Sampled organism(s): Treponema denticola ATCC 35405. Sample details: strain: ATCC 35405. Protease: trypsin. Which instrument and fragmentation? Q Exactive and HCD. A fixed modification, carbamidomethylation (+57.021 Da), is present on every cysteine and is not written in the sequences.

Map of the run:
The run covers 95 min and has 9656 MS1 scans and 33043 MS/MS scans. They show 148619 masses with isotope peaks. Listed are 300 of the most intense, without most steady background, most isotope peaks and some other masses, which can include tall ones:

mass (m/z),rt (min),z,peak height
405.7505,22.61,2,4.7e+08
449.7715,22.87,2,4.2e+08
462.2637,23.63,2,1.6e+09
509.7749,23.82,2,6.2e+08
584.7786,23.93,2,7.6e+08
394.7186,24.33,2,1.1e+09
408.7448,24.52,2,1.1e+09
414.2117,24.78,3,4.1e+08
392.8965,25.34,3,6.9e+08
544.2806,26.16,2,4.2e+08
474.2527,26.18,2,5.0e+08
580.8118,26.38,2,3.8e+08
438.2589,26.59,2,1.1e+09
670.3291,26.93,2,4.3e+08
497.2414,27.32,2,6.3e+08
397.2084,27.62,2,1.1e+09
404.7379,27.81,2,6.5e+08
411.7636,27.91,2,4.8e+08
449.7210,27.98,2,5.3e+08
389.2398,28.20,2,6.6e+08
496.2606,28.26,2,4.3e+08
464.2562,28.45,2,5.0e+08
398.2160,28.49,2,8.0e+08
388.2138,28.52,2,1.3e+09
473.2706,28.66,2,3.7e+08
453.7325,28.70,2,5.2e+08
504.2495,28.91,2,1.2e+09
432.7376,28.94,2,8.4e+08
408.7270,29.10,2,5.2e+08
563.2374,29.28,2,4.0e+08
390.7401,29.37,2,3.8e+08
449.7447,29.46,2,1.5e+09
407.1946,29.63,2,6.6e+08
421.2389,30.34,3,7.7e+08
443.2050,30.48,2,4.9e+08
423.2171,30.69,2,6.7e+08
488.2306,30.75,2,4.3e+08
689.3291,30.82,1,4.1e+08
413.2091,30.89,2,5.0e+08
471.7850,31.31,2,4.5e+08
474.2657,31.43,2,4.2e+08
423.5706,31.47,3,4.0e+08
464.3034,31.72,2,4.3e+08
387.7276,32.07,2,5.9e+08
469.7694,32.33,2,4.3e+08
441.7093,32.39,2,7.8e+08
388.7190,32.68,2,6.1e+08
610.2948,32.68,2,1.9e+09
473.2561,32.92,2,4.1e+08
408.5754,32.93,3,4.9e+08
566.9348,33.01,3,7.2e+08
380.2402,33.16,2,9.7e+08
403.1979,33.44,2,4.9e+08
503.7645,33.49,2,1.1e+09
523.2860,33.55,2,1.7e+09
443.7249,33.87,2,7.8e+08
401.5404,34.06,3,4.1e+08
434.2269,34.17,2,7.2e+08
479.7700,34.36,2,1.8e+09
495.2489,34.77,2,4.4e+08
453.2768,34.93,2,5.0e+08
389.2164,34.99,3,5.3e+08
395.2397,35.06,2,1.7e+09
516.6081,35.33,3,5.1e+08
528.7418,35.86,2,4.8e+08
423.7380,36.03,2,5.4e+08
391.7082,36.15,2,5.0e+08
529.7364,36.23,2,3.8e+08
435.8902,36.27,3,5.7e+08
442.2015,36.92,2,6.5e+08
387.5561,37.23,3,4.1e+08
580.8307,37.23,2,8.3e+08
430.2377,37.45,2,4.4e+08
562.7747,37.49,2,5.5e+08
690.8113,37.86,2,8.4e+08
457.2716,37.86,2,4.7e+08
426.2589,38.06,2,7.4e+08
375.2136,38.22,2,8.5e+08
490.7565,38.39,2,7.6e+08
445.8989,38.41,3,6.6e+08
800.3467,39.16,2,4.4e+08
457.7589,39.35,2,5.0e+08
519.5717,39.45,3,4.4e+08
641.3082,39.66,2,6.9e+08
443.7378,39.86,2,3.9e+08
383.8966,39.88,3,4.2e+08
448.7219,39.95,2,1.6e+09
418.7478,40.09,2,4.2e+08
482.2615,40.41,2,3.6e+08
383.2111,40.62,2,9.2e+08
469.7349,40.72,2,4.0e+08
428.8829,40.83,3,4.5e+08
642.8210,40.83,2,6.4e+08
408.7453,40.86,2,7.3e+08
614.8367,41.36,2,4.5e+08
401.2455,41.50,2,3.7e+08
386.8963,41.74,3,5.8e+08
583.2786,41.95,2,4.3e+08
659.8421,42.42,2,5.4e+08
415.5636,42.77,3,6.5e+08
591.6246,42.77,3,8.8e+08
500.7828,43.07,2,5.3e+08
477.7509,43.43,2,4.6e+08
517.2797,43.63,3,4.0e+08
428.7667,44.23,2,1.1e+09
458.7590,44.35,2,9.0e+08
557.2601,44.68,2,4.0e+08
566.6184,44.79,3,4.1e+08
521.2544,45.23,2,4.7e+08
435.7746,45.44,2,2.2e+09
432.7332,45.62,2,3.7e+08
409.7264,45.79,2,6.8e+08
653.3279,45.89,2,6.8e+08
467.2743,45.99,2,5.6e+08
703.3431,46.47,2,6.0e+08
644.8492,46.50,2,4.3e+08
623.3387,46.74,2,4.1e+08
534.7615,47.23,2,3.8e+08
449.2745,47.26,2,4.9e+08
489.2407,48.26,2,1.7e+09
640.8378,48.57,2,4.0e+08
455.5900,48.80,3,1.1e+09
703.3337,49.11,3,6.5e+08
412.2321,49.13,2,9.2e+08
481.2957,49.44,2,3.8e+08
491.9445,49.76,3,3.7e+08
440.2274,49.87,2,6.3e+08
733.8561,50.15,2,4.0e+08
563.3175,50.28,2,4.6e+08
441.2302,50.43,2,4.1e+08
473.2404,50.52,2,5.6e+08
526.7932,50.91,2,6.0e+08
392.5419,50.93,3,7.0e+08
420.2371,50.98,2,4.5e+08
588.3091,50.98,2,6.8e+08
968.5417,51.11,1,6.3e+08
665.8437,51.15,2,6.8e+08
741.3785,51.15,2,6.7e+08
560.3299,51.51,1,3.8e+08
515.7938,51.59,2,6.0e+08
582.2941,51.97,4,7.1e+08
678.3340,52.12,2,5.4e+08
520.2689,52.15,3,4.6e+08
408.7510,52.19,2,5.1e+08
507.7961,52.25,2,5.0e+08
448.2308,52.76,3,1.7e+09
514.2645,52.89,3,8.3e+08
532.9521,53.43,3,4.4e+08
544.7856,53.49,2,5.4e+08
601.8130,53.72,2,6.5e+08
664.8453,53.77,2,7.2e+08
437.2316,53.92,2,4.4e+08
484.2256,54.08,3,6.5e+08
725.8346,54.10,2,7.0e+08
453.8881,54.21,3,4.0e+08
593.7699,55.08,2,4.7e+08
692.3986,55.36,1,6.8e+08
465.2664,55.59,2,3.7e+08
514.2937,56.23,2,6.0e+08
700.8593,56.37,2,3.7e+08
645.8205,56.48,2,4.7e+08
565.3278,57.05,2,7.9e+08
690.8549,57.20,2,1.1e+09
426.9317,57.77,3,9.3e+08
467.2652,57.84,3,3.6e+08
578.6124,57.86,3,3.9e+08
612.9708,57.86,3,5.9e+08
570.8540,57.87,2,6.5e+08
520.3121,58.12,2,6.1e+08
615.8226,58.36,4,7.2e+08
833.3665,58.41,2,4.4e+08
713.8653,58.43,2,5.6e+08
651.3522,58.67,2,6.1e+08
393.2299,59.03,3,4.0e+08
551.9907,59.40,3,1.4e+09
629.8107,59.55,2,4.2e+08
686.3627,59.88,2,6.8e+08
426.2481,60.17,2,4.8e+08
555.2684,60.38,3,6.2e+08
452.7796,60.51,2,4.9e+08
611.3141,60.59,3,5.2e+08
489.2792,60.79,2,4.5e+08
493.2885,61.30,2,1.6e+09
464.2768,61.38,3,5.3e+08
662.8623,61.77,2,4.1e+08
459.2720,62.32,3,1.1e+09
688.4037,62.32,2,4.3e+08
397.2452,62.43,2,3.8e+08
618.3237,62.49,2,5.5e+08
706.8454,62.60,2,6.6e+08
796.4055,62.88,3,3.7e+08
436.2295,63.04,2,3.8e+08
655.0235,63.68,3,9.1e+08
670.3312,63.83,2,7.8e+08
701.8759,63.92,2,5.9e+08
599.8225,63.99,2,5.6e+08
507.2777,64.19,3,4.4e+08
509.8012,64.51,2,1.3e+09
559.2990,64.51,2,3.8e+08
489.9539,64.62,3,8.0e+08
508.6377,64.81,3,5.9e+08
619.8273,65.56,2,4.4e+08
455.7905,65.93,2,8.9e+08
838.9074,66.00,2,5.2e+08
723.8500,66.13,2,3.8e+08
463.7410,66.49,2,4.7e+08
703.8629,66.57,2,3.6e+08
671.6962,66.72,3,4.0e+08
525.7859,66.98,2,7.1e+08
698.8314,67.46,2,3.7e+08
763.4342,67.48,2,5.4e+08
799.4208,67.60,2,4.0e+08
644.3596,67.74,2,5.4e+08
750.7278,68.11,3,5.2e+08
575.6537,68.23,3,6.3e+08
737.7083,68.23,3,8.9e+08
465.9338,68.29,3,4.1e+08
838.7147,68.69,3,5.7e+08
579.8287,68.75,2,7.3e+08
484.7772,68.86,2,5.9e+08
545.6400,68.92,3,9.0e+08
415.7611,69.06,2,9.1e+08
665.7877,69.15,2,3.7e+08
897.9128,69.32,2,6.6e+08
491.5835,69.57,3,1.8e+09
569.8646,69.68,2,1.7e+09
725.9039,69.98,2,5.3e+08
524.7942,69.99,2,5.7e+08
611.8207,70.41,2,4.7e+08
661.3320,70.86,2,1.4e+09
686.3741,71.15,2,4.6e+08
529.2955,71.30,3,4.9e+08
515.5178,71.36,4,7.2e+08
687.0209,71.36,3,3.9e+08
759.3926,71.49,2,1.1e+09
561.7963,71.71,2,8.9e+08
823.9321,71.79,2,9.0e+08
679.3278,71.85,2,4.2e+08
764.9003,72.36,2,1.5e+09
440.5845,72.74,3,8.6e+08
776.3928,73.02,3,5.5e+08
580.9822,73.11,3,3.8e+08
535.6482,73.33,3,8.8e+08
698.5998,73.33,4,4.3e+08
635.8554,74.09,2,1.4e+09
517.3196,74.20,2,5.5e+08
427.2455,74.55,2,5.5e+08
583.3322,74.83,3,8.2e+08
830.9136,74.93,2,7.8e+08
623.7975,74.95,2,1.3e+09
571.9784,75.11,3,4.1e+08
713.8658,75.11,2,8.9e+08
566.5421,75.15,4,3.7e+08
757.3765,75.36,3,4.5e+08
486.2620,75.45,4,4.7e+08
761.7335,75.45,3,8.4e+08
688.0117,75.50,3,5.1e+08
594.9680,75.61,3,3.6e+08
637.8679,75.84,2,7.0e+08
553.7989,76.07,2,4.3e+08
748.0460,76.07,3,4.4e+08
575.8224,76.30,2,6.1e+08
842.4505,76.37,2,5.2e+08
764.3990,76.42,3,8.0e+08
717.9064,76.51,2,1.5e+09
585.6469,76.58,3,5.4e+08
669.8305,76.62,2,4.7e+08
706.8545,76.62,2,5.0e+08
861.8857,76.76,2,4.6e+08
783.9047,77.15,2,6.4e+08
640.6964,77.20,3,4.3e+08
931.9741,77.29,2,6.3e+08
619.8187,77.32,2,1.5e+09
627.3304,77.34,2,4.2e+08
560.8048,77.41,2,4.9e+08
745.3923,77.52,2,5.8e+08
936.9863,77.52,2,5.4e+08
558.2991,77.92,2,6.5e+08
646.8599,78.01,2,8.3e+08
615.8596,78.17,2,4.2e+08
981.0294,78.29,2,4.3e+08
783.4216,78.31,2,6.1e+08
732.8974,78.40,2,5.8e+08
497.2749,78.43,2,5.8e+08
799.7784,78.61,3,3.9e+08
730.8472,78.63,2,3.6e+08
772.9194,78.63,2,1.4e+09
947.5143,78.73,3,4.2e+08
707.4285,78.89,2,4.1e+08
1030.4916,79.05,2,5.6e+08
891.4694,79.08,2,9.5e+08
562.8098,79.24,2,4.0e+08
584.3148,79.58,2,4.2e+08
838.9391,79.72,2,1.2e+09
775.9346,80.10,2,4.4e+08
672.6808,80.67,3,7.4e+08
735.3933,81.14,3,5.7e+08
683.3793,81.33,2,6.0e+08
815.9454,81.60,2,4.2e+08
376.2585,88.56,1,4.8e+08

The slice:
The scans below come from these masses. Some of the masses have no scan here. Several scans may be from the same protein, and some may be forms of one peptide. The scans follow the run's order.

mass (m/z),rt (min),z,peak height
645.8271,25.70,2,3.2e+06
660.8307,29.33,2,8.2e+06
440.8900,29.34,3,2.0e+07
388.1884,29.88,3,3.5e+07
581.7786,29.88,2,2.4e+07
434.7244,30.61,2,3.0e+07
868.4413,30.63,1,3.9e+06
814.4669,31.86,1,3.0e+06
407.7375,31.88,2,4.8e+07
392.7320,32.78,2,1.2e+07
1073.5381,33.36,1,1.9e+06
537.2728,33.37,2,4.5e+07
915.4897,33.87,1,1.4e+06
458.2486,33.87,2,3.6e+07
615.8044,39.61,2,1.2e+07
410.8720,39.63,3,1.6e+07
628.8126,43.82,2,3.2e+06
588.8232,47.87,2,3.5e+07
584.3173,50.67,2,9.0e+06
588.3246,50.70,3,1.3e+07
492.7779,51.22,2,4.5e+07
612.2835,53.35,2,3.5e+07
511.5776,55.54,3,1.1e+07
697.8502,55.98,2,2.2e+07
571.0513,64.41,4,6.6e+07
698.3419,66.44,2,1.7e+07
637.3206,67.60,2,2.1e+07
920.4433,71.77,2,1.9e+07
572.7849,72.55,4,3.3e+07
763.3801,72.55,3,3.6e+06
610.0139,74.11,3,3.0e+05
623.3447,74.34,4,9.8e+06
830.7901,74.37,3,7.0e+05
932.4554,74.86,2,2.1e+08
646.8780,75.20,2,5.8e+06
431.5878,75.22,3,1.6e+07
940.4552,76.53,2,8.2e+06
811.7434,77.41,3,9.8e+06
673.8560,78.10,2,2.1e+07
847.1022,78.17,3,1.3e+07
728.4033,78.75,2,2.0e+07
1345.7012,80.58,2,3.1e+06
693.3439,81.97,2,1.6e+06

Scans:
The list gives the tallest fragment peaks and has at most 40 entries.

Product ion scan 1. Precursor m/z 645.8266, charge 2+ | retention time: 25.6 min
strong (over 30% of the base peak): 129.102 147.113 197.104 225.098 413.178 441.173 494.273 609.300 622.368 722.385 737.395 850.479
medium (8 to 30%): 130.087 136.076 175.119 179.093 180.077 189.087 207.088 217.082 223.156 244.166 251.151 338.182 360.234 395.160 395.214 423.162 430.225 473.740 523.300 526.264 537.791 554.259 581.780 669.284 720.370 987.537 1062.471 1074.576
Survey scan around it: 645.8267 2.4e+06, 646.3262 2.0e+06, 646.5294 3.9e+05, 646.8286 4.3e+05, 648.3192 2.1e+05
Assignments: 737.40 (y6), 129.10 (y1-H2O), 850.48 (y7), 225.10 (int SH), 494.27 (y8++), 622.37 (y5), 441.17 (b4), 413.18 (a4), 147.11 (y1), 197.10 (int SH-CO), 130.09 (y1-NH3), 217.08 (b2), 223.16 (int HI-CO), 423.16 (b4-H2O), 189.09 (a2), 523.30 (y4), 136.08 (imm(Y)), 338.18 (int SHI), 1074.58 (y9), 251.15 (int HI), 987.54 (y8), 526.26 (a5), 537.79 (y9++), 720.37 (y6-NH3), 554.26 (b5), 669.28 (b6), 207.09 (int SH-H2O), 360.23 (y3)
Peptide call: SESHIDVYGRK 0.99
Source protein: Serine protease (TDE_1728, Q73LY4)

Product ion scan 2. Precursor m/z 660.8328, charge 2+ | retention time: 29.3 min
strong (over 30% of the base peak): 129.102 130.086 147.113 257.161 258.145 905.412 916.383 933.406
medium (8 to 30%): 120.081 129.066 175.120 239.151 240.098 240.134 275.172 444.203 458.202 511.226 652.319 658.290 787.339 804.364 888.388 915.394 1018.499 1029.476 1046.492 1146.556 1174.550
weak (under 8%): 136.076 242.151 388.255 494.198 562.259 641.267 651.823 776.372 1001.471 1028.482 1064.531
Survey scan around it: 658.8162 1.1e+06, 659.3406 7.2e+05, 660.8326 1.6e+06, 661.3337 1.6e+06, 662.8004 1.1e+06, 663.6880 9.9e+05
Assignments: 933.41 (b7), 129.10 (y1-H2O), 258.15 (y2-NH3), 130.09 (y1-NH3), 916.38 (b7-NH3), 147.11 (y1), 257.16 (y2-H2O), 905.41 (a7), 458.20 (b7-H2O++), 1046.49 (b8), 804.36 (b6), 787.34 (b6-NH3), 1018.50 (a8), 915.39 (b7-H2O), 275.17 (y2), 1146.56 (a9), 240.10 (b2-NH3), 652.32 (precursor-NH3++), 658.29 (b5-NH3), 511.23 (b4-NH3), 1174.55 (b9), 120.08 (imm(F)), 776.37 (a6), 651.82 (precursor-H2O++), 1064.53 (y8), 562.26 (int RFEE), 388.26 (y3), 242.15 (int IQ), 1028.48 (b8-H2O)
Peptide call: QQDRFEEIQK 0.99
Source protein: Serine protease (TDE_1728, Q73LY4)

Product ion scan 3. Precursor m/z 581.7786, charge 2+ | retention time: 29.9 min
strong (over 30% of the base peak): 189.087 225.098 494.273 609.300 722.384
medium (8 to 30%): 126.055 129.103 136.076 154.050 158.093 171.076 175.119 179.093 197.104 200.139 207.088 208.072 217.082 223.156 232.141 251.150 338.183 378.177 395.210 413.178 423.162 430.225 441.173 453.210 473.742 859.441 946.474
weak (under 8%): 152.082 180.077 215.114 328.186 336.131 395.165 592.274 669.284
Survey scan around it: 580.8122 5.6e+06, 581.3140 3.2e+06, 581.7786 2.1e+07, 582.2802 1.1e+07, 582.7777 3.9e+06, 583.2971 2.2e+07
Against scan 1, this peptide measures about 128.10 Da lighter. The peaks in common include scan 1's b2, b4 and b6. Shifted by that mass: scan 1's y3 to 232.14 (y2 here), y5 to 494.27 (y4 here), y6 to 609.30 (y5 here), y7 to 722.38 (y6 here), y8 to 859.44 (y7 here).
Assignments: 609.30 (y5), 722.38 (y6), 494.27 (y4), 225.10 (int SH), 189.09 (a2), 223.16 (int HI-CO), 430.23 (y7++), 175.12 (y1), 217.08 (b2), 197.10 (int SH-CO), 413.18 (a4), 378.18 (y3-NH3), 946.47 (y8), 441.17 (b4), 136.08 (imm(Y)), 158.09 (y1-NH3), 859.44 (y7), 251.15 (int HI), 423.16 (b4-H2O), 207.09 (int SH-H2O), 232.14 (y2), 473.74 (y8++), 338.18 (int SHI), 453.21 (int SHID), 215.11 (y2-NH3), 328.19 (int IDV), 592.27 (y5-NH3), 669.28 (b6)
Peptide call: SESHIDVYGR 0.99
Source protein: Serine protease (TDE_1728, Q73LY4)

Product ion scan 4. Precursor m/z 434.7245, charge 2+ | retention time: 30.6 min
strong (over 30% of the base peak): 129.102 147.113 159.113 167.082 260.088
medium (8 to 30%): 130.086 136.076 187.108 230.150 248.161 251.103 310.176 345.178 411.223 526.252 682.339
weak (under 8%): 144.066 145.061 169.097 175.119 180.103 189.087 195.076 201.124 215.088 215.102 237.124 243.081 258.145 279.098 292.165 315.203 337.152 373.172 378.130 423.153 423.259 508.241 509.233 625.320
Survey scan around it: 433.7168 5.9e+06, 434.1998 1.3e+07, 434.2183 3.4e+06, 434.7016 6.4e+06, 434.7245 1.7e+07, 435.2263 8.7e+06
Assignments: 159.11 (a2), 260.09 (int SGD), 147.11 (y1), 129.10 (y1-H2O), 136.08 (imm(Y)), 310.18 (y2), 130.09 (y1-NH3), 187.11 (b2), 682.34 (y6), 373.17 (int SGDI), 423.26 (y3), 292.17 (y2-H2O), 169.10 (b2-H2O), 145.06 (int SG)
Peptide call: SVSGDIYK 0.95
Source protein: Serine protease (TDE_1728, Q73LY4)

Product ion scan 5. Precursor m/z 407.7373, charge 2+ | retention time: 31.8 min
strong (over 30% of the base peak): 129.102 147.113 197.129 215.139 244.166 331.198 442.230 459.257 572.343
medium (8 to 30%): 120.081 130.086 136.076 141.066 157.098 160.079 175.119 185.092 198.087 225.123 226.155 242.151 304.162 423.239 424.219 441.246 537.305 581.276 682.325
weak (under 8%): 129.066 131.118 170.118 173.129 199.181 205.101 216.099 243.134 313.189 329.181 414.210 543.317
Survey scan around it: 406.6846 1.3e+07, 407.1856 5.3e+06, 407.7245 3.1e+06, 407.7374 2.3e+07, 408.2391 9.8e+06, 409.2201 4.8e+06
Assignments: 244.17 (y2), 331.20 (y3), 215.14 (a2), 129.10 (y1-H2O), 442.23 (y4-NH3), 147.11 (y1), 459.26 (y4), 572.34 (y5), 130.09 (y1-NH3), 441.25 (y4-H2O), 226.16 (y2-H2O), 185.09 (int SP), 242.15 (int IQ), 198.09 (int QS-H2O), 225.12 (b2-H2O), 157.10 (int SP-CO), 313.19 (y3-H2O), 329.18 (int IQS), 216.10 (int QS), 243.13 (b2)
Peptide call: ELIQSPK 0.95
Source protein: Serine protease (TDE_1728, Q73LY4)

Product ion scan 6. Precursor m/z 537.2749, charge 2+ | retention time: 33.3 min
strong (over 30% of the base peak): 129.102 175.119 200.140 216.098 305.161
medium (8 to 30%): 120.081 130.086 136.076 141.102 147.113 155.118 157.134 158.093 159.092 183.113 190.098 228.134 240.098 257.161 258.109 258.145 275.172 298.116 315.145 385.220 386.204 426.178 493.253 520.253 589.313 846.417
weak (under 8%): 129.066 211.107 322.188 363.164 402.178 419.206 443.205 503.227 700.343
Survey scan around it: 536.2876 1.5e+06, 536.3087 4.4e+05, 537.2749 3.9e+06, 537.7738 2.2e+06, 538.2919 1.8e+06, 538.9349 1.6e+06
Assignments: 200.14 (a2), 129.10 (y1-H2O), 147.11 (y1), 159.09 (imm(W)), 130.09 (y1-NH3), 258.15 (y2-NH3), 386.20 (y3-NH3), 228.13 (b2), 589.31 (y4), 846.42 (y6), 385.22 (y3-H2O), 257.16 (y2-H2O), 275.17 (y2), 443.21 (int QWQ), 700.34 (y5-NH3), 211.11 (b2-NH3)
Peptide call: NIEQWQQK 0.90
Source protein: Serine protease (TDE_1728, Q73LY4)

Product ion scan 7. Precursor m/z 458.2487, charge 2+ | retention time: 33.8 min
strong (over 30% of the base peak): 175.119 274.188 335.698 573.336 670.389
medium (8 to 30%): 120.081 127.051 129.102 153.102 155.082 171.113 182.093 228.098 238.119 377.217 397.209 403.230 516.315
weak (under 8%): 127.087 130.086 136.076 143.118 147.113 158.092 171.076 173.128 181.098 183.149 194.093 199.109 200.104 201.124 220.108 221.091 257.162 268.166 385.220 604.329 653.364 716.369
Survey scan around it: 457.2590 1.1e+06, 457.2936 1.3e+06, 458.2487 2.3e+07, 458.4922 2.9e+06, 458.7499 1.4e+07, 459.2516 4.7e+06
Assignments: 573.34 (y5), 670.39 (y6), 274.19 (y2), 335.70 (y6++), 175.12 (y1), 516.32 (y4), 155.08 (int PG), 403.23 (y3), 228.10 (b3-H2O), 377.22 (y7-H2O++), 397.21 (int PGIE), 171.11 (int GI), 127.05 (b2-H2O), 268.17 (int PGI), 181.10 (int TP-H2O), 257.16 (y2-NH3), 158.09 (y1-NH3), 199.11 (int TP), 127.09 (int PG-CO), 653.36 (y6-NH3), 143.12 (int GI-CO), 385.22 (y3-H2O)
Peptide call: GSTPGIEVR 0.99
Source protein: Serine protease (TDE_1728, Q73LY4)

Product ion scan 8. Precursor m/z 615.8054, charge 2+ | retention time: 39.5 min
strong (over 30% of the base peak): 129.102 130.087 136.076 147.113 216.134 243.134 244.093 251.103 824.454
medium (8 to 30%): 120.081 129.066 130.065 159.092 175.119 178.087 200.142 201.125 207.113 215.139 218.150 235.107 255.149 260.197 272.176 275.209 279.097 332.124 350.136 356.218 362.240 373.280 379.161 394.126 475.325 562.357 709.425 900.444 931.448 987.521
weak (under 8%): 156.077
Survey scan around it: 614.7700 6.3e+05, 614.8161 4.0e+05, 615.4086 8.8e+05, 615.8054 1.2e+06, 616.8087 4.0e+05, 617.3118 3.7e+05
Assignments: 136.08 (imm(Y)), 129.10 (y1-H2O), 147.11 (y1), 244.09 (b3), 216.13 (int SK), 130.09 (y1-NH3), 251.10 (int DY-CO), 824.45 (y7), 129.07 (b2), 709.43 (y6), 362.24 (y3), 120.08 (imm(F)), 279.10 (int DY), 562.36 (y5), 207.11 (int FS-CO), 275.21 (y2), 475.33 (y4), 235.11 (int FS), 350.14 (int DFS), 201.13 (int SI), 987.52 (y8), 394.13 (int DYD), 332.12 (int DFS-H2O)
Peptide call: AGDYDFSISKK 0.99
Source protein: Serine protease (TDE_1728, Q73LY4)

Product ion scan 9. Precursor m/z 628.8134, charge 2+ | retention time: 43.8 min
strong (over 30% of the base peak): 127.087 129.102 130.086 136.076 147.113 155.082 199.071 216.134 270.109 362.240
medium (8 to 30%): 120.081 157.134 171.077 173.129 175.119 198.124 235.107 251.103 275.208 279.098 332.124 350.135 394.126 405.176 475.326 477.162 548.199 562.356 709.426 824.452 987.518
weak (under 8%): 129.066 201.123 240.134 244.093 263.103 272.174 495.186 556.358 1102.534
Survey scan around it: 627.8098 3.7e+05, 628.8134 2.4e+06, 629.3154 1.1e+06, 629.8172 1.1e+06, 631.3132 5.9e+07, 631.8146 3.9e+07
Against scan 8, the neutral mass is about 26.02 Da heavier. Shared peaks include scan 8's y1, y2, y3, y4, y5, y6, y7 and y8. Shifted by that mass: scan 8's b2 to 155.08, b3 to 270.11.
Assignments: 129.10 (y1-H2O), 136.08 (imm(Y)), 270.11 (b3), 127.09 (a2), 155.08 (b2), 216.13 (int SK), 147.11 (y1), 362.24 (y3), 130.09 (y1-NH3), 548.20 (b5), 120.08 (imm(F)), 824.45 (y7), 198.12 (int SK-H2O), 709.43 (y6), 562.36 (y5), 275.21 (y2), 251.10 (int DY-CO), 279.10 (int DY), 173.13 (int SI-CO), 235.11 (int FS), 987.52 (y8), 350.14 (int DFS), 332.12 (int DFS-H2O), 394.13 (int DYD), 475.33 (y4), 201.12 (int SI), 1102.53 (y9), 263.10 (int DF)
Peptide call: (+26)-AGDYDFSISKK 0.85
Source protein: Serine protease (TDE_1728, Q73LY4)

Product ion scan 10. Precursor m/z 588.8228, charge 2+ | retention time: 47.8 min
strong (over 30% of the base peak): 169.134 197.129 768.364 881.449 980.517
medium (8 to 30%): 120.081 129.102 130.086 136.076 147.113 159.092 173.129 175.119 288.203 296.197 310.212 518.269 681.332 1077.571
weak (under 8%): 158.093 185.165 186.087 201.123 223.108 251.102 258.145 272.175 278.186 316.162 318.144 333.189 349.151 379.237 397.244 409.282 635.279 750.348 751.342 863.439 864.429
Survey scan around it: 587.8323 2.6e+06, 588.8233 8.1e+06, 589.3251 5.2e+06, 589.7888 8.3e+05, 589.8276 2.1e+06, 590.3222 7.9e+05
Assignments: 169.13 (a2), 881.45 (y8), 197.13 (b2), 768.36 (y7), 980.52 (y9), 175.12 (y1), 681.33 (y6), 518.27 (y5), 136.08 (imm(Y)), 1077.57 (y10), 310.21 (int PVL), 296.20 (b3), 173.13 (int LS-CO), 158.09 (y1-NH3), 201.12 (int LS), 863.44 (y8-H2O), 316.16 (y3-NH3), 864.43 (y8-NH3), 333.19 (y3), 397.24 (int PVLS), 349.15 (int YGQ), 750.35 (y7-H2O), 751.34 (y7-NH3), 186.09 (int GQ), 251.10 (int SY), 223.11 (int SY-CO), 278.19 (b3-H2O), 409.28 (b4)
Peptide call: VPVLSYGQASR 0.99
Source protein: Serine protease (TDE_1728, Q73LY4)

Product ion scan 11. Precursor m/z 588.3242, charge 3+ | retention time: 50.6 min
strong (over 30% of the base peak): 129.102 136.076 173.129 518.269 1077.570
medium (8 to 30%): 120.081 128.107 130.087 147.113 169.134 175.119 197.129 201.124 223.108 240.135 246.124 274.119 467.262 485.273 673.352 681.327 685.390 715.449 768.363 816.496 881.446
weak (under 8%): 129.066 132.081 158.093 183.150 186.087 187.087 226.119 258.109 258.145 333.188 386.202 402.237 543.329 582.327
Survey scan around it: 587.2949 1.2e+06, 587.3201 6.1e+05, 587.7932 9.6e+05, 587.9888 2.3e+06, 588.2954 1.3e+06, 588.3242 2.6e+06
Assignments: 173.13 (a2), 1077.57 (y10), 136.08 (imm(Y)), 518.27 (y5), 768.36 (y7), 201.12 (b2), 175.12 (y1), 681.33 (y6), 881.45 (y8), 240.14 (int EK-H2O), 197.13 (int VP), 685.39 (b7), 169.13 (int VP-CO), 333.19 (y3), 386.20 (int AGEK), 158.09 (y1-NH3), 258.11 (int AGE), 186.09 (int GQ), 258.15 (int EK), 129.07 (int AG)
Peptide call: TVAGEKVPVLSYGQASR as its M+1 isotope 0.99
Source protein: Serine protease (TDE_1728, Q73LY4)

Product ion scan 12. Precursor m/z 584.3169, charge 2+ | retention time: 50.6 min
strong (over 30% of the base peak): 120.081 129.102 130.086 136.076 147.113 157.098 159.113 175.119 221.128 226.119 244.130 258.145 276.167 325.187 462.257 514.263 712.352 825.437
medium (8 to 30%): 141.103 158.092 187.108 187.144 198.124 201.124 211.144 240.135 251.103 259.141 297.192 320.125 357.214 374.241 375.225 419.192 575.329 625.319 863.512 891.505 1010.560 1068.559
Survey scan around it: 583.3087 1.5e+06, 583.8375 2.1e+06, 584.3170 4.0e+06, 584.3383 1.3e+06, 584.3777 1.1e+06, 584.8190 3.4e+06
Assignments: 129.10 (a2), 226.12 (b3-H2O), 712.35 (y6), 159.11 (int SV-CO), 157.10 (b2), 136.08 (imm(Y)), 825.44 (y7), 325.19 (b4-H2O), 147.11 (y1), 244.13 (b3), 462.26 (y4), 258.15 (y2-H2O), 130.09 (y1-NH3), 187.11 (int SV), 625.32 (y5), 375.23 (y3), 251.10 (int SY), 201.12 (int LS), 1068.56 (y10), 357.21 (y3-H2O)
Peptide call: VGSVLSYSVEK 0.99
Source protein: Serine protease (TDE_1728, Q73LY4)

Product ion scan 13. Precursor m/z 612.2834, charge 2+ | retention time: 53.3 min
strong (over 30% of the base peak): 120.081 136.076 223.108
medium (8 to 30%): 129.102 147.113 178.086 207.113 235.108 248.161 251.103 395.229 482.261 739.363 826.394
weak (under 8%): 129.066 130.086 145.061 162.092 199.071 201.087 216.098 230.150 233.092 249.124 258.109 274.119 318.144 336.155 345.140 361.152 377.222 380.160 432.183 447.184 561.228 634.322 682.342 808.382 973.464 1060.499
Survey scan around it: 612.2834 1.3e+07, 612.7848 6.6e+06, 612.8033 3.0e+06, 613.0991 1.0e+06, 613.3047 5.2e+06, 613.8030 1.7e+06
Assignments: 136.08 (imm(Y)), 120.08 (imm(F)), 223.11 (a2), 207.11 (int SF-CO), 826.39 (y8), 482.26 (y4), 248.16 (y2), 129.10 (y1-H2O), 739.36 (y7), 147.11 (y1), 251.10 (b2), 395.23 (y3), 235.11 (int SF), 233.09 (b2-H2O), 216.10 (int SGA), 973.46 (y9), 130.09 (y1-NH3), 345.14 (int SGAE), 258.11 (int GAE), 1060.50 (y10), 682.34 (y6), 201.09 (int AE), 230.15 (y2-H2O), 318.14 (int SFT-H2O), 129.07 (int GA), 808.38 (y8-H2O), 249.12 (int FT), 380.16 (b3-H2O), 336.16 (int SFT), 377.22 (y3-H2O), 145.06 (int SG)
Peptide call: YSFSGAESFTK 0.99
Source protein: Serine protease (TDE_1728, Q73LY4)

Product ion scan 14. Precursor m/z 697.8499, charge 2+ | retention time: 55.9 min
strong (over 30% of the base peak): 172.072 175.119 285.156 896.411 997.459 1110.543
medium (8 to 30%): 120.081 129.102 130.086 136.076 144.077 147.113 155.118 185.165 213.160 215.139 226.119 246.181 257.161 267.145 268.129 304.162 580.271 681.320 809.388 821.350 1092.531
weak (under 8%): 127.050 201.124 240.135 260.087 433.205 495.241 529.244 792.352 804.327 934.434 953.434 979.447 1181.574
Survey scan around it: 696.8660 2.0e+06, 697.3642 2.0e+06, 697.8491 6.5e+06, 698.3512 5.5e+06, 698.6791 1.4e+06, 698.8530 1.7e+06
Assignments: 285.16 (b3), 172.07 (b2), 997.46 (y8), 1110.54 (y9), 896.41 (y7), 175.12 (y1), 304.16 (y2), 268.13 (b3-NH3), 144.08 (a2), 681.32 (y5), 257.16 (a3), 267.15 (b3-H2O), 580.27 (y4), 120.08 (imm(F)), 215.14 (int LT), 1092.53 (y9-H2O), 979.45 (y8-H2O), 792.35 (y6-NH3), 433.21 (y3)
Peptide call: NGLLTSQTFEER 0.99
Source protein: Serine protease (TDE_1728, Q73LY4)

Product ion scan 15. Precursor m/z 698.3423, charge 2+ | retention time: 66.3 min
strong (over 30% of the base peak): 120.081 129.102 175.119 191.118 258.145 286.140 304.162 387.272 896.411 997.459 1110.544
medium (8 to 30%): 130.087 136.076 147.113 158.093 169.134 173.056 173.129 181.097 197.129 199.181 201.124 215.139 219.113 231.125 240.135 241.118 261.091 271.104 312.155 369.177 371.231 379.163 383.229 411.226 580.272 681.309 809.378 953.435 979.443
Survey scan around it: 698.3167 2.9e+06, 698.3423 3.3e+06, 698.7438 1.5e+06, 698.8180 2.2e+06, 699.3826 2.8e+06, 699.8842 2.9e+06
Against scan 14, the neutral mass is about 0.98 Da heavier. The peaks in common include scan 14's y1, y2, y4, y7, y8 and y9. Moved by the same mass: scan 14's b2 to 173.06, b3 to 286.14.
Assignments: 997.46 (y8), 120.08 (imm(F)), 175.12 (y1), 896.41 (y7), 286.14 (b3), 258.15 (a3), 304.16 (y2), 1110.54 (y9), 173.06 (b2), 809.38 (y6), 215.14 (int LT), 580.27 (y4), 158.09 (y1-NH3), 979.44 (y8-H2O), 197.13 (int LT-H2O)
Peptide call: N(deam)GLLTSQTFEER 0.95
Source protein: Serine protease (TDE_1728, Q73LY4)

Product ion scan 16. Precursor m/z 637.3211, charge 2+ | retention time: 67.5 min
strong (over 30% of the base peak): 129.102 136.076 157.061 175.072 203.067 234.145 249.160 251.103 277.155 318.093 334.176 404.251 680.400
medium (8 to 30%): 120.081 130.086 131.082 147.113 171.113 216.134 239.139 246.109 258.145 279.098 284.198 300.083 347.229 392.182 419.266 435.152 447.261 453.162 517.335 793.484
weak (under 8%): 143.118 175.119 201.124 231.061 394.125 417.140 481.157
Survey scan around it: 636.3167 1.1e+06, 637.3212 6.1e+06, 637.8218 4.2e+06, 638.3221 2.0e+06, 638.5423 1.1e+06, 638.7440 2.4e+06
Assignments: 318.09 (b3), 136.08 (imm(Y)), 203.07 (b2), 404.25 (y4), 234.15 (y2), 680.40 (y6), 249.16 (int YI-CO), 175.07 (a2), 129.10 (y1-H2O), 334.18 (int YIG), 277.16 (int YI), 251.10 (int DY-CO), 517.34 (y5), 147.11 (y1), 279.10 (int DY), 216.13 (y2-H2O), 793.48 (y7), 453.16 (a4), 392.18 (int DYI), 130.09 (y1-NH3), 347.23 (y3), 447.26 (int IYIG), 300.08 (b3-H2O), 171.11 (int IG), 258.15 (int GLS), 284.20 (int IGL), 481.16 (b4), 143.12 (int IG-CO), 201.12 (int LS), 231.06 (int DD), 394.13 (int DDY)
Peptide call: SDDYIYIGLSK 0.99
Source protein: Serine protease (TDE_1728, Q73LY4)

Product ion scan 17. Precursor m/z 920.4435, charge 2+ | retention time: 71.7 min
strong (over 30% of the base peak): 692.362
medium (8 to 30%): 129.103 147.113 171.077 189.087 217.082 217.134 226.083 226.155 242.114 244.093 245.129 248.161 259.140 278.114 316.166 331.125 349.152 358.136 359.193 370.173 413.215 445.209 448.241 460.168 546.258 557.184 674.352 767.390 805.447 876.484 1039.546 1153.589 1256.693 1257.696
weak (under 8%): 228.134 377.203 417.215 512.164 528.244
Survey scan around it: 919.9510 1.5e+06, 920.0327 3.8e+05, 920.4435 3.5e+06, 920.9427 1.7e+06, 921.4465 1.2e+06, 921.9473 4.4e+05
Assignments: 692.36 (y6), 445.21 (int PFAE), 244.09 (int EN), 448.24 (y4), 217.08 (b2), 316.17 (int PFA), 248.16 (y2), 805.45 (y7), 129.10 (y1-H2O), 876.48 (y8), 245.13 (int PF), 359.19 (y3-H2O), 226.08 (int EN-H2O), 217.13 (int PF-CO), 349.15 (int NYA), 1153.59 (y10), 358.14 (int NEN), 674.35 (y6-H2O), 189.09 (a2), 1039.55 (y9), 278.11 (int NY), 546.26 (int PFAET), 331.13 (b3), 460.17 (b4), 147.11 (y1), 557.18 (b5-NH3), 377.20 (y3), 228.13 (int NL)
Peptide call: SENENLNYALPFAETK 0.99
Source protein: Serine protease (TDE_1728, Q73LY4)

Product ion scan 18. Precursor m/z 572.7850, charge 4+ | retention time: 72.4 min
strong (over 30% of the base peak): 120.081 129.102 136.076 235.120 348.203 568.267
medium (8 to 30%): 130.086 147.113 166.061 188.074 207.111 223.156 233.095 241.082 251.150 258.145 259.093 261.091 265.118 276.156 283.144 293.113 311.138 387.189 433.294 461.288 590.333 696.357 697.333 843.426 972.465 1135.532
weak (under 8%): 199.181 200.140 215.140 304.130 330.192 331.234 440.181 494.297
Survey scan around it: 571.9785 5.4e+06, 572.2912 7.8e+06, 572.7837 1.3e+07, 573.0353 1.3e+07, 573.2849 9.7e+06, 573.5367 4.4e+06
Assignments: 120.08 (imm(F)), 136.08 (imm(Y)), 235.12 (int PH), 129.10 (y1-H2O), 348.20 (b3), 568.27 (y4), 147.11 (y1), 130.09 (y1-NH3), 461.29 (b4), 293.11 (int YE), 258.15 (y2-H2O), 843.43 (y6), 283.14 (int FY-CO), 972.47 (y7), 251.15 (int HI), 1135.53 (y8), 696.36 (y5), 223.16 (int HI-CO), 433.29 (a4), 241.08 (int EE-H2O), 387.19 (y3-H2O), 276.16 (y2), 590.33 (int PHILE), 265.12 (int YE-CO), 311.14 (int FY), 259.09 (int EE), 330.19 (b3-H2O), 440.18 (int FYE)
Peptide call: LPHILEESSFYEFKYEEK 0.99
Source protein: Serine protease (TDE_1728, Q73LY4)

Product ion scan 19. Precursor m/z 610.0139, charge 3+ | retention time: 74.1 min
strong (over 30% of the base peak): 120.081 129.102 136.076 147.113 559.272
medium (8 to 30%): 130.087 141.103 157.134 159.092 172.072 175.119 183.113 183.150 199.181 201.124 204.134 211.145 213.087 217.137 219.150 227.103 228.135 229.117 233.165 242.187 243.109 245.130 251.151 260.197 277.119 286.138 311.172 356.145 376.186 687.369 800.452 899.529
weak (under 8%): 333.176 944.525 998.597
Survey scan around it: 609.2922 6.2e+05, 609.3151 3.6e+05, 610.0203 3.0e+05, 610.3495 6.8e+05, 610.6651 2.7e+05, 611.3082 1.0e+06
Assignments: 120.08 (imm(F)), 129.10 (y1-H2O), 559.27 (y5), 147.11 (y1), 130.09 (y1-NH3), 228.14 (b2), 376.19 (int VFE), 243.11 (int NGA), 687.37 (y6), 800.45 (y7), 356.15 (int PEE), 899.53 (y8), 204.13 (y2), 998.60 (y9), 333.18 (y3)
Peptide call: INGAVFEVVVLKPEEGK 0.99
Source protein: Serine protease (TDE_1728, Q73LY4)

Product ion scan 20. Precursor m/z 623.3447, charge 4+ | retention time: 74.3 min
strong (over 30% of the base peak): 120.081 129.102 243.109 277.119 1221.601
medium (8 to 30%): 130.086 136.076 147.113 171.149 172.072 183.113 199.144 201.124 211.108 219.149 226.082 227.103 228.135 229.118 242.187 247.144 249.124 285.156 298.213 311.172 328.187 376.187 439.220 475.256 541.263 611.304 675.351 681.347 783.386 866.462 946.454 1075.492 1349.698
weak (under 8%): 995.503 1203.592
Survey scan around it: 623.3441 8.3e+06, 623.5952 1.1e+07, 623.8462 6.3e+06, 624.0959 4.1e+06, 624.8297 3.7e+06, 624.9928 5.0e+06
Against scan 19, the neutral mass is about 662.33 Da heavier. Recurring here: scan 19's b2 and y1. Moved by the same mass: scan 19's y2 to 866.46 (y7 here), y3 to 995.50 (y8 here), y5 to 1221.60 (y10 here), y6 to 1349.70 (y11 here).
Assignments: 129.10 (y1-H2O), 1221.60 (y10), 120.08 (imm(F)), 243.11 (int NGA), 376.19 (int VFE), 228.14 (b2), 611.30 (y10++), 147.11 (y1), 475.26 (int VFEV), 675.35 (y11++), 328.19 (int EVV), 298.21 (int VVV), 136.08 (imm(Y)), 130.09 (y1-NH3), 211.11 (b2-NH3), 439.22 (y3), 1349.70 (y11), 541.26 (int PEEGK), 866.46 (y7), 681.35 (y5), 285.16 (b3), 995.50 (y8), 1203.59 (y10-H2O)
Peptide call: INGAVFEVVVLKPEEGKLEYEK 0.90
Source protein: Serine protease (TDE_1728, Q73LY4)

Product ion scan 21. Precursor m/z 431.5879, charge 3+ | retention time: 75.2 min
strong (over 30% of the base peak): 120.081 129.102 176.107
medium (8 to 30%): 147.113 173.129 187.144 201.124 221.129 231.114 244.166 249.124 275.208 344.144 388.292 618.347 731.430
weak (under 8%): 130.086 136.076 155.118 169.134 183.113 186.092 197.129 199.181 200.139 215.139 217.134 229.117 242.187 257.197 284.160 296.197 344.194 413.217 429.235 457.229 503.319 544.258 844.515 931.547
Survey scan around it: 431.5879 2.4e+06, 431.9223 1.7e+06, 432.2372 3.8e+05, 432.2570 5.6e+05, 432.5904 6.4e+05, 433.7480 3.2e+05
Assignments: 120.08 (imm(F)), 129.10 (y1-H2O), 187.14 (int TL-CO), 173.13 (int LS-CO), 344.14 (int IDD), 221.13 (a2), 731.43 (y6), 201.12 (int LS), 618.35 (y5), 275.21 (y2), 249.12 (b2), 147.11 (y1), 388.29 (y3), 231.11 (b2-H2O), 931.55 (y8), 503.32 (y4), 130.09 (y1-NH3), 242.19 (int LK), 215.14 (int TL), 457.23 (int IIDD), 344.19 (b3-H2O), 429.24 (int SIID), 844.52 (y7), 257.20 (y2-H2O), 197.13 (int TL-H2O), 229.12 (int ID), 183.11 (int LS-H2O)
Peptide call: FTLSIIDDLKK 0.99
Source protein: Serine protease (TDE_1728, Q73LY4)

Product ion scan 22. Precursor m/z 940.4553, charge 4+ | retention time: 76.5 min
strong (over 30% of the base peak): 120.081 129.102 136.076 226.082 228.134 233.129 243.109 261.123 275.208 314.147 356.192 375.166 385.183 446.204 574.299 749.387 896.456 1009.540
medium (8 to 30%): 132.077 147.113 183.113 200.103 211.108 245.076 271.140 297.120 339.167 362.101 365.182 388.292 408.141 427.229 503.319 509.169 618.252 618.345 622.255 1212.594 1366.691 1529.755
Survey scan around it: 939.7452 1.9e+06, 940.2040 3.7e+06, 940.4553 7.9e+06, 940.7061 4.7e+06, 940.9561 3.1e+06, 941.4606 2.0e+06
Assignments: 129.10 (y1-H2O), 136.08 (imm(Y)), 243.11 (int NQ), 375.17 (int PYN), 120.08 (imm(F)), 896.46 (y7), 228.13 (b2), 314.15 (int NQA), 233.13 (int PY-CO), 1009.54 (y8), 446.20 (int APYN), 356.19 (b3), 261.12 (int PY), 385.18 (int NQAA), 275.21 (y2), 749.39 (y6), 574.30 (int PYNAK), 339.17 (b3-NH3), 200.10 (int QA), 388.29 (y3), 503.32 (y4), 509.17 (int FMDD), 362.10 (int MDD), 1366.69 (y11), 618.25 (int PYNQD), 618.35 (y5), 271.14 (int QAA), 427.23 (b4), 408.14 (int YDE), 1529.76 (y12), 245.08 (int DE), 211.11 (b2-NH3), 147.11 (y1)
Peptide call: INQAAPYNAKPYNQDQYTFYDEILFMDDIKK as its M+2 isotope 0.80
Source protein: Serine protease (TDE_1728, Q73LY4), if the peptide is right

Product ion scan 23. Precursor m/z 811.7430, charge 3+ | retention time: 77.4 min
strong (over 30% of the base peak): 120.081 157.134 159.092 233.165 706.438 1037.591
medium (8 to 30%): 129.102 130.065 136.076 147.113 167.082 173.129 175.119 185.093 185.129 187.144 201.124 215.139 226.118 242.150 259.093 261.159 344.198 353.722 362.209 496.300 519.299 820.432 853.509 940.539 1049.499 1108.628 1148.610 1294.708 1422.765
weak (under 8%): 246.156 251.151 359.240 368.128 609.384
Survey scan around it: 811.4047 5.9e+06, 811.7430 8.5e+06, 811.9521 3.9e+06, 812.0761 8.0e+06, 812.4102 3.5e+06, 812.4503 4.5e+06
Assignments: 1037.59 (y9), 159.09 (imm(W)), 706.44 (y6), 120.08 (imm(F)), 157.13 (a2), 1108.63 (y10), 185.13 (b2), 940.54 (y8), 136.08 (imm(Y)), 175.12 (y1), 496.30 (y4), 167.08 (int PS-H2O), 1294.71 (y11), 185.09 (int PS), 353.72 (y6++), 519.30 (y9++), 853.51 (y7), 1422.77 (y13), 242.15 (b3), 259.09 (int EE), 359.24 (y3), 609.38 (y5), 251.15 (int LH), 368.13 (int M(ox)YG), 246.16 (y2)
Peptide call: ALGSEEIM(ox)YGAWAPSFPLHLAR as its M+1 isotope 0.99
Source protein: Serine protease (TDE_1728, Q73LY4)

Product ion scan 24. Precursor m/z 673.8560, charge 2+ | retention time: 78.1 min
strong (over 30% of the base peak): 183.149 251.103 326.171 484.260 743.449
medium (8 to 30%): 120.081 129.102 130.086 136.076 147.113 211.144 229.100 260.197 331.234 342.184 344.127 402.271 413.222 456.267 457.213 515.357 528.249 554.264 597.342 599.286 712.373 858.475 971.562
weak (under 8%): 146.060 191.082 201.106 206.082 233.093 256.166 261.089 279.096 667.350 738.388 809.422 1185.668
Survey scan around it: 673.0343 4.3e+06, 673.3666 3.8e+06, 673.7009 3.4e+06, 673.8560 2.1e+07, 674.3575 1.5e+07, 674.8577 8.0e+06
Assignments: 251.10 (a2), 743.45 (y7), 326.17 (int PID), 484.26 (int PMLAA), 858.48 (y8), 136.08 (imm(Y)), 413.22 (int PMLA), 147.11 (y1), 342.18 (int PML), 129.10 (y1-H2O), 402.27 (y4), 130.09 (y1-NH3), 344.13 (int DPM), 457.21 (int IDPM), 971.56 (y9), 597.34 (int PMLAAI), 331.23 (y3), 260.20 (y2), 515.36 (y5), 554.26 (int PIDPM), 261.09 (b2-H2O), 279.10 (b2), 667.35 (int PIDPML), 256.17 (int LAA)
Peptide call: DYPIDPMLAAIK 0.99
Source protein: Serine protease (TDE_1728, Q73LY4)

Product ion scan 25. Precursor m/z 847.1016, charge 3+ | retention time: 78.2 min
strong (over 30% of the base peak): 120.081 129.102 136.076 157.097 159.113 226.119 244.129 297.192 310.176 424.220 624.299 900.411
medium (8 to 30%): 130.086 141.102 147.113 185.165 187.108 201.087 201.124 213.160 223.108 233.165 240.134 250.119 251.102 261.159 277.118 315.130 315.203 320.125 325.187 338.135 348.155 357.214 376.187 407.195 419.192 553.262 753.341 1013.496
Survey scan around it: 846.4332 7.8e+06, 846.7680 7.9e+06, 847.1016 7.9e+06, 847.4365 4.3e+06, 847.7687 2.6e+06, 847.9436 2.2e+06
Assignments: 226.12 (b3-H2O), 120.08 (imm(F)), 244.13 (b3), 129.10 (a2), 136.08 (imm(Y)), 900.41 (y7), 157.10 (b2), 624.30 (y5), 424.22 (y3), 159.11 (int SV-CO), 310.18 (y2), 753.34 (y6), 1013.50 (y8), 147.11 (y1), 325.19 (b4-H2O), 187.11 (int SV), 277.12 (int FE), 357.21 (int VEK), 320.13 (int SYS-H2O), 233.17 (int FI-CO), 553.26 (y4), 407.20 (y3-NH3), 223.11 (int SY-CO), 201.12 (int LS), 251.10 (int SY), 261.16 (int FI), 315.13 (int AEN), 185.17 (int VL-CO), 213.16 (int VL), 376.19 (int DFI), 130.09 (y1-NH3), 201.09 (int EA), 338.14 (int SYS), 348.16 (int FEA)
Peptide call: VGSVLSYSVEKDFIIFEAENYK as its M+2 isotope 0.90
Source protein: Serine protease (TDE_1728, Q73LY4)

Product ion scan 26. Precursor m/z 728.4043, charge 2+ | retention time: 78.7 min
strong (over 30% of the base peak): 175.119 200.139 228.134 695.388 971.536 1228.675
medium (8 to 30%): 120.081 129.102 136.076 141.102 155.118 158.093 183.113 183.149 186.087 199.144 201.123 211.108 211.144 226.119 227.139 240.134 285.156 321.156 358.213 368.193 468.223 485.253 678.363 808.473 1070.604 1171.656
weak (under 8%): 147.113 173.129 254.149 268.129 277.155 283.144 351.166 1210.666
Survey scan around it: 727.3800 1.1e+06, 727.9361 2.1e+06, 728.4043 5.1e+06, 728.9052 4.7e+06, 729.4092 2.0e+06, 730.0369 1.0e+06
Assignments: 200.14 (a2), 971.54 (y7), 695.39 (y5), 228.13 (b2), 1228.68 (y10), 175.12 (y1), 183.11 (int TV-H2O), 285.16 (b3), 1070.60 (y8), 808.47 (y6), 211.14 (int LP), 368.19 (b4-H2O), 211.11 (b2-NH3), 358.21 (int PIF), 136.08 (imm(Y)), 678.36 (y5-NH3), 120.08 (imm(F)), 183.15 (int LP-CO), 158.09 (y1-NH3), 1171.66 (y9), 468.22 (y3-NH3), 201.12 (int TV), 485.25 (y3), 321.16 (y2-NH3), 173.13 (int TV-CO), 277.16 (int YL), 268.13 (b3-NH3), 1210.67 (y10-H2O)
Peptide call: NLGTVYLPIFYR 0.99
Source protein: Serine protease (TDE_1728, Q73LY4)

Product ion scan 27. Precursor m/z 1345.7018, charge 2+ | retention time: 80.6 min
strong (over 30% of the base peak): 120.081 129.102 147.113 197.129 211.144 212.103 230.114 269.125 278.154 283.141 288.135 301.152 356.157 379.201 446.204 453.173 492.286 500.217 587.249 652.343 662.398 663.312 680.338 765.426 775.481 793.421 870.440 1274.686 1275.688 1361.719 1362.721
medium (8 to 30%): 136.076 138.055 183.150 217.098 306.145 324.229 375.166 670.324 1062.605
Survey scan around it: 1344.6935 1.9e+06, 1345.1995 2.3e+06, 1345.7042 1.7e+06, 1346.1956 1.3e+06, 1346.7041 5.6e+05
Assignments: 379.20 (y3), 492.29 (y4), 662.40 (y6), 1362.72 (y13 isotope), 288.14 (b3-H2O), 356.16 (int SPGN), 269.13 (int PGN), 1361.72 (y13), 278.15 (y2), 147.11 (y1), 120.08 (imm(F)), 230.11 (int SAA), 1275.69 (y12 isotope), 775.48 (y7), 129.10 (y1-H2O), 211.14 (int PL), 1274.69 (y12), 500.22 (int PDGMV), 212.10 (int GGP), 301.15 (int SAAA), 306.15 (b3), 324.23 (int PLI), 1062.61 (y10), 217.10 (b2-H2O), 183.15 (int PL-CO)
Peptide call: FSAAASPGNSGGPLISPDGMVLGIITMK as its M+2 isotope 0.90
Source protein: Serine protease (TDE_1728, Q73LY4)

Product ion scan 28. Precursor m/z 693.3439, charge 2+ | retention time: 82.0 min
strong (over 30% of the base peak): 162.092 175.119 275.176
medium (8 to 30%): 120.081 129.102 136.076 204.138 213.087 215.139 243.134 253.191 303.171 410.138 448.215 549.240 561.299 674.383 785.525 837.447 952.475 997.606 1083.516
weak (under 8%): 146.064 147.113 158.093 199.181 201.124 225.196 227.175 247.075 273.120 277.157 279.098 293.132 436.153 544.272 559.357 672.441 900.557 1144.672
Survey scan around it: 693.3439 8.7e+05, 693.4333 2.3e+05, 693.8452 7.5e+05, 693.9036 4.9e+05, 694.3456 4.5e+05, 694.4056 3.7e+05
Assignments: 275.18 (a2), 175.12 (y1), 1083.52 (y9), 303.17 (b2), 837.45 (y7), 952.48 (y8), 136.08 (imm(Y)), 561.30 (y5), 549.24 (b4), 674.38 (y6), 448.22 (y4), 410.14 (int YMD), 158.09 (y1-NH3), 199.18 (int IL-CO), 227.18 (int IL), 273.12 (y2-NH3), 201.12 (int LS), 544.27 (y5-NH3), 279.10 (int DY), 247.08 (int MD), 277.16 (int YI)
Peptide call: (+26)-LYMDYILSADR 0.85
Source protein: Serine protease (TDE_1728, Q73LY4)

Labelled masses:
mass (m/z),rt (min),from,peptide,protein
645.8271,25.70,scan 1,SESHIDVYGRK,Serine protease (Q73LY4)
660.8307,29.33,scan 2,QQDRFEEIQK,Serine protease (Q73LY4)
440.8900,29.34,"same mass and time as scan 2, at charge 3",QQDRFEEIQK,Serine protease (Q73LY4)
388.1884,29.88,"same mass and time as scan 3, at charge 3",SESHIDVYGR,Serine protease (Q73LY4)
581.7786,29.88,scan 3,SESHIDVYGR,Serine protease (Q73LY4)
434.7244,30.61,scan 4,SVSGDIYK,Serine protease (Q73LY4)
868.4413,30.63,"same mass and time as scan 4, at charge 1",SVSGDIYK,Serine protease (Q73LY4)
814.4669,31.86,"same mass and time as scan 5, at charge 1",ELIQSPK,Serine protease (Q73LY4)
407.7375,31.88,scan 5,ELIQSPK,Serine protease (Q73LY4)
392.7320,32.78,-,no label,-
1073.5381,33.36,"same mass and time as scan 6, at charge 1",NIEQWQQK,Serine protease (Q73LY4)
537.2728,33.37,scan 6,NIEQWQQK,Serine protease (Q73LY4)
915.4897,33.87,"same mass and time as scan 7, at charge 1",GSTPGIEVR,Serine protease (Q73LY4)
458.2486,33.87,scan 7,GSTPGIEVR,Serine protease (Q73LY4)
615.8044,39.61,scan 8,AGDYDFSISKK,Serine protease (Q73LY4)
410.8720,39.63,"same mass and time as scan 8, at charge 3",AGDYDFSISKK,Serine protease (Q73LY4)
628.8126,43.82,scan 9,(+26)-AGDYDFSISKK,Serine protease (Q73LY4)
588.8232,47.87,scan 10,VPVLSYGQASR,Serine protease (Q73LY4)
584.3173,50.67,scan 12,VGSVLSYSVEK,Serine protease (Q73LY4)
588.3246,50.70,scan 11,TVAGEKVPVLSYGQASR as its M+1 isotope,Serine protease (Q73LY4)
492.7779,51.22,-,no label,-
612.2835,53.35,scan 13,YSFSGAESFTK,Serine protease (Q73LY4)
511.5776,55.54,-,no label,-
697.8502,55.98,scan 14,NGLLTSQTFEER,Serine protease (Q73LY4)
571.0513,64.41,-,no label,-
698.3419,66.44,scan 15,N(deam)GLLTSQTFEER,Serine protease (Q73LY4)
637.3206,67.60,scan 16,SDDYIYIGLSK,Serine protease (Q73LY4)
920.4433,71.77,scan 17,SENENLNYALPFAETK,Serine protease (Q73LY4)
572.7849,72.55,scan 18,LPHILEESSFYEFKYEEK,Serine protease (Q73LY4)
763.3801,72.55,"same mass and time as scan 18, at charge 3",LPHILEESSFYEFKYEEK,Serine protease (Q73LY4)
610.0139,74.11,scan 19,INGAVFEVVVLKPEEGK,Serine protease (Q73LY4)
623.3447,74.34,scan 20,INGAVFEVVVLKPEEGKLEYEK,Serine protease (Q73LY4)
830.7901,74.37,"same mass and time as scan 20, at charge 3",INGAVFEVVVLKPEEGKLEYEK,Serine protease (Q73LY4)
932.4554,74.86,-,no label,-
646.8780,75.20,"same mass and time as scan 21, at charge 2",FTLSIIDDLKK,Serine protease (Q73LY4)
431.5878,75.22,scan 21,FTLSIIDDLKK,Serine protease (Q73LY4)
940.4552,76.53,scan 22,INQAAPYNAKPYNQDQYTFYDEILFMDDIKK as its M+2 isotope (uncertain),"Serine protease (Q73LY4), if the peptide is right"
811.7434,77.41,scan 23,ALGSEEIM(ox)YGAWAPSFPLHLAR as its M+1 isotope,Serine protease (Q73LY4)
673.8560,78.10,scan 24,DYPIDPMLAAIK,Serine protease (Q73LY4)
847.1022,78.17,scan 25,VGSVLSYSVEKDFIIFEAENYK as its M+2 isotope,Serine protease (Q73LY4)
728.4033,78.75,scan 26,NLGTVYLPIFYR,Serine protease (Q73LY4)
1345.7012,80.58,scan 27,FSAAASPGNSGGPLISPDGMVLGIITMK as its M+2 isotope,Serine protease (Q73LY4)
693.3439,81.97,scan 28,(+26)-LYMDYILSADR,Serine protease (Q73LY4)

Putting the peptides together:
- Scans 1, 2, 3, 4, 5, 6, 7, 8, 9, 10, 11, 12, 13, 14, 15, 16, 17, 18, 19, 20, 21, 23, 24, 25, 26, 27 and 28: 25 peptides of Serine protease (TDE_1728, Q73LY4). These scans cover residues 33-54, 106-135, 169-180, 189-232, 237-266, 285-295, 297-329, 377-394, 398-425, 499-510, 522-532, 552-560, 570-580, 592-599 and 648-657 of its 672 residues. Scan 22 may belong here too.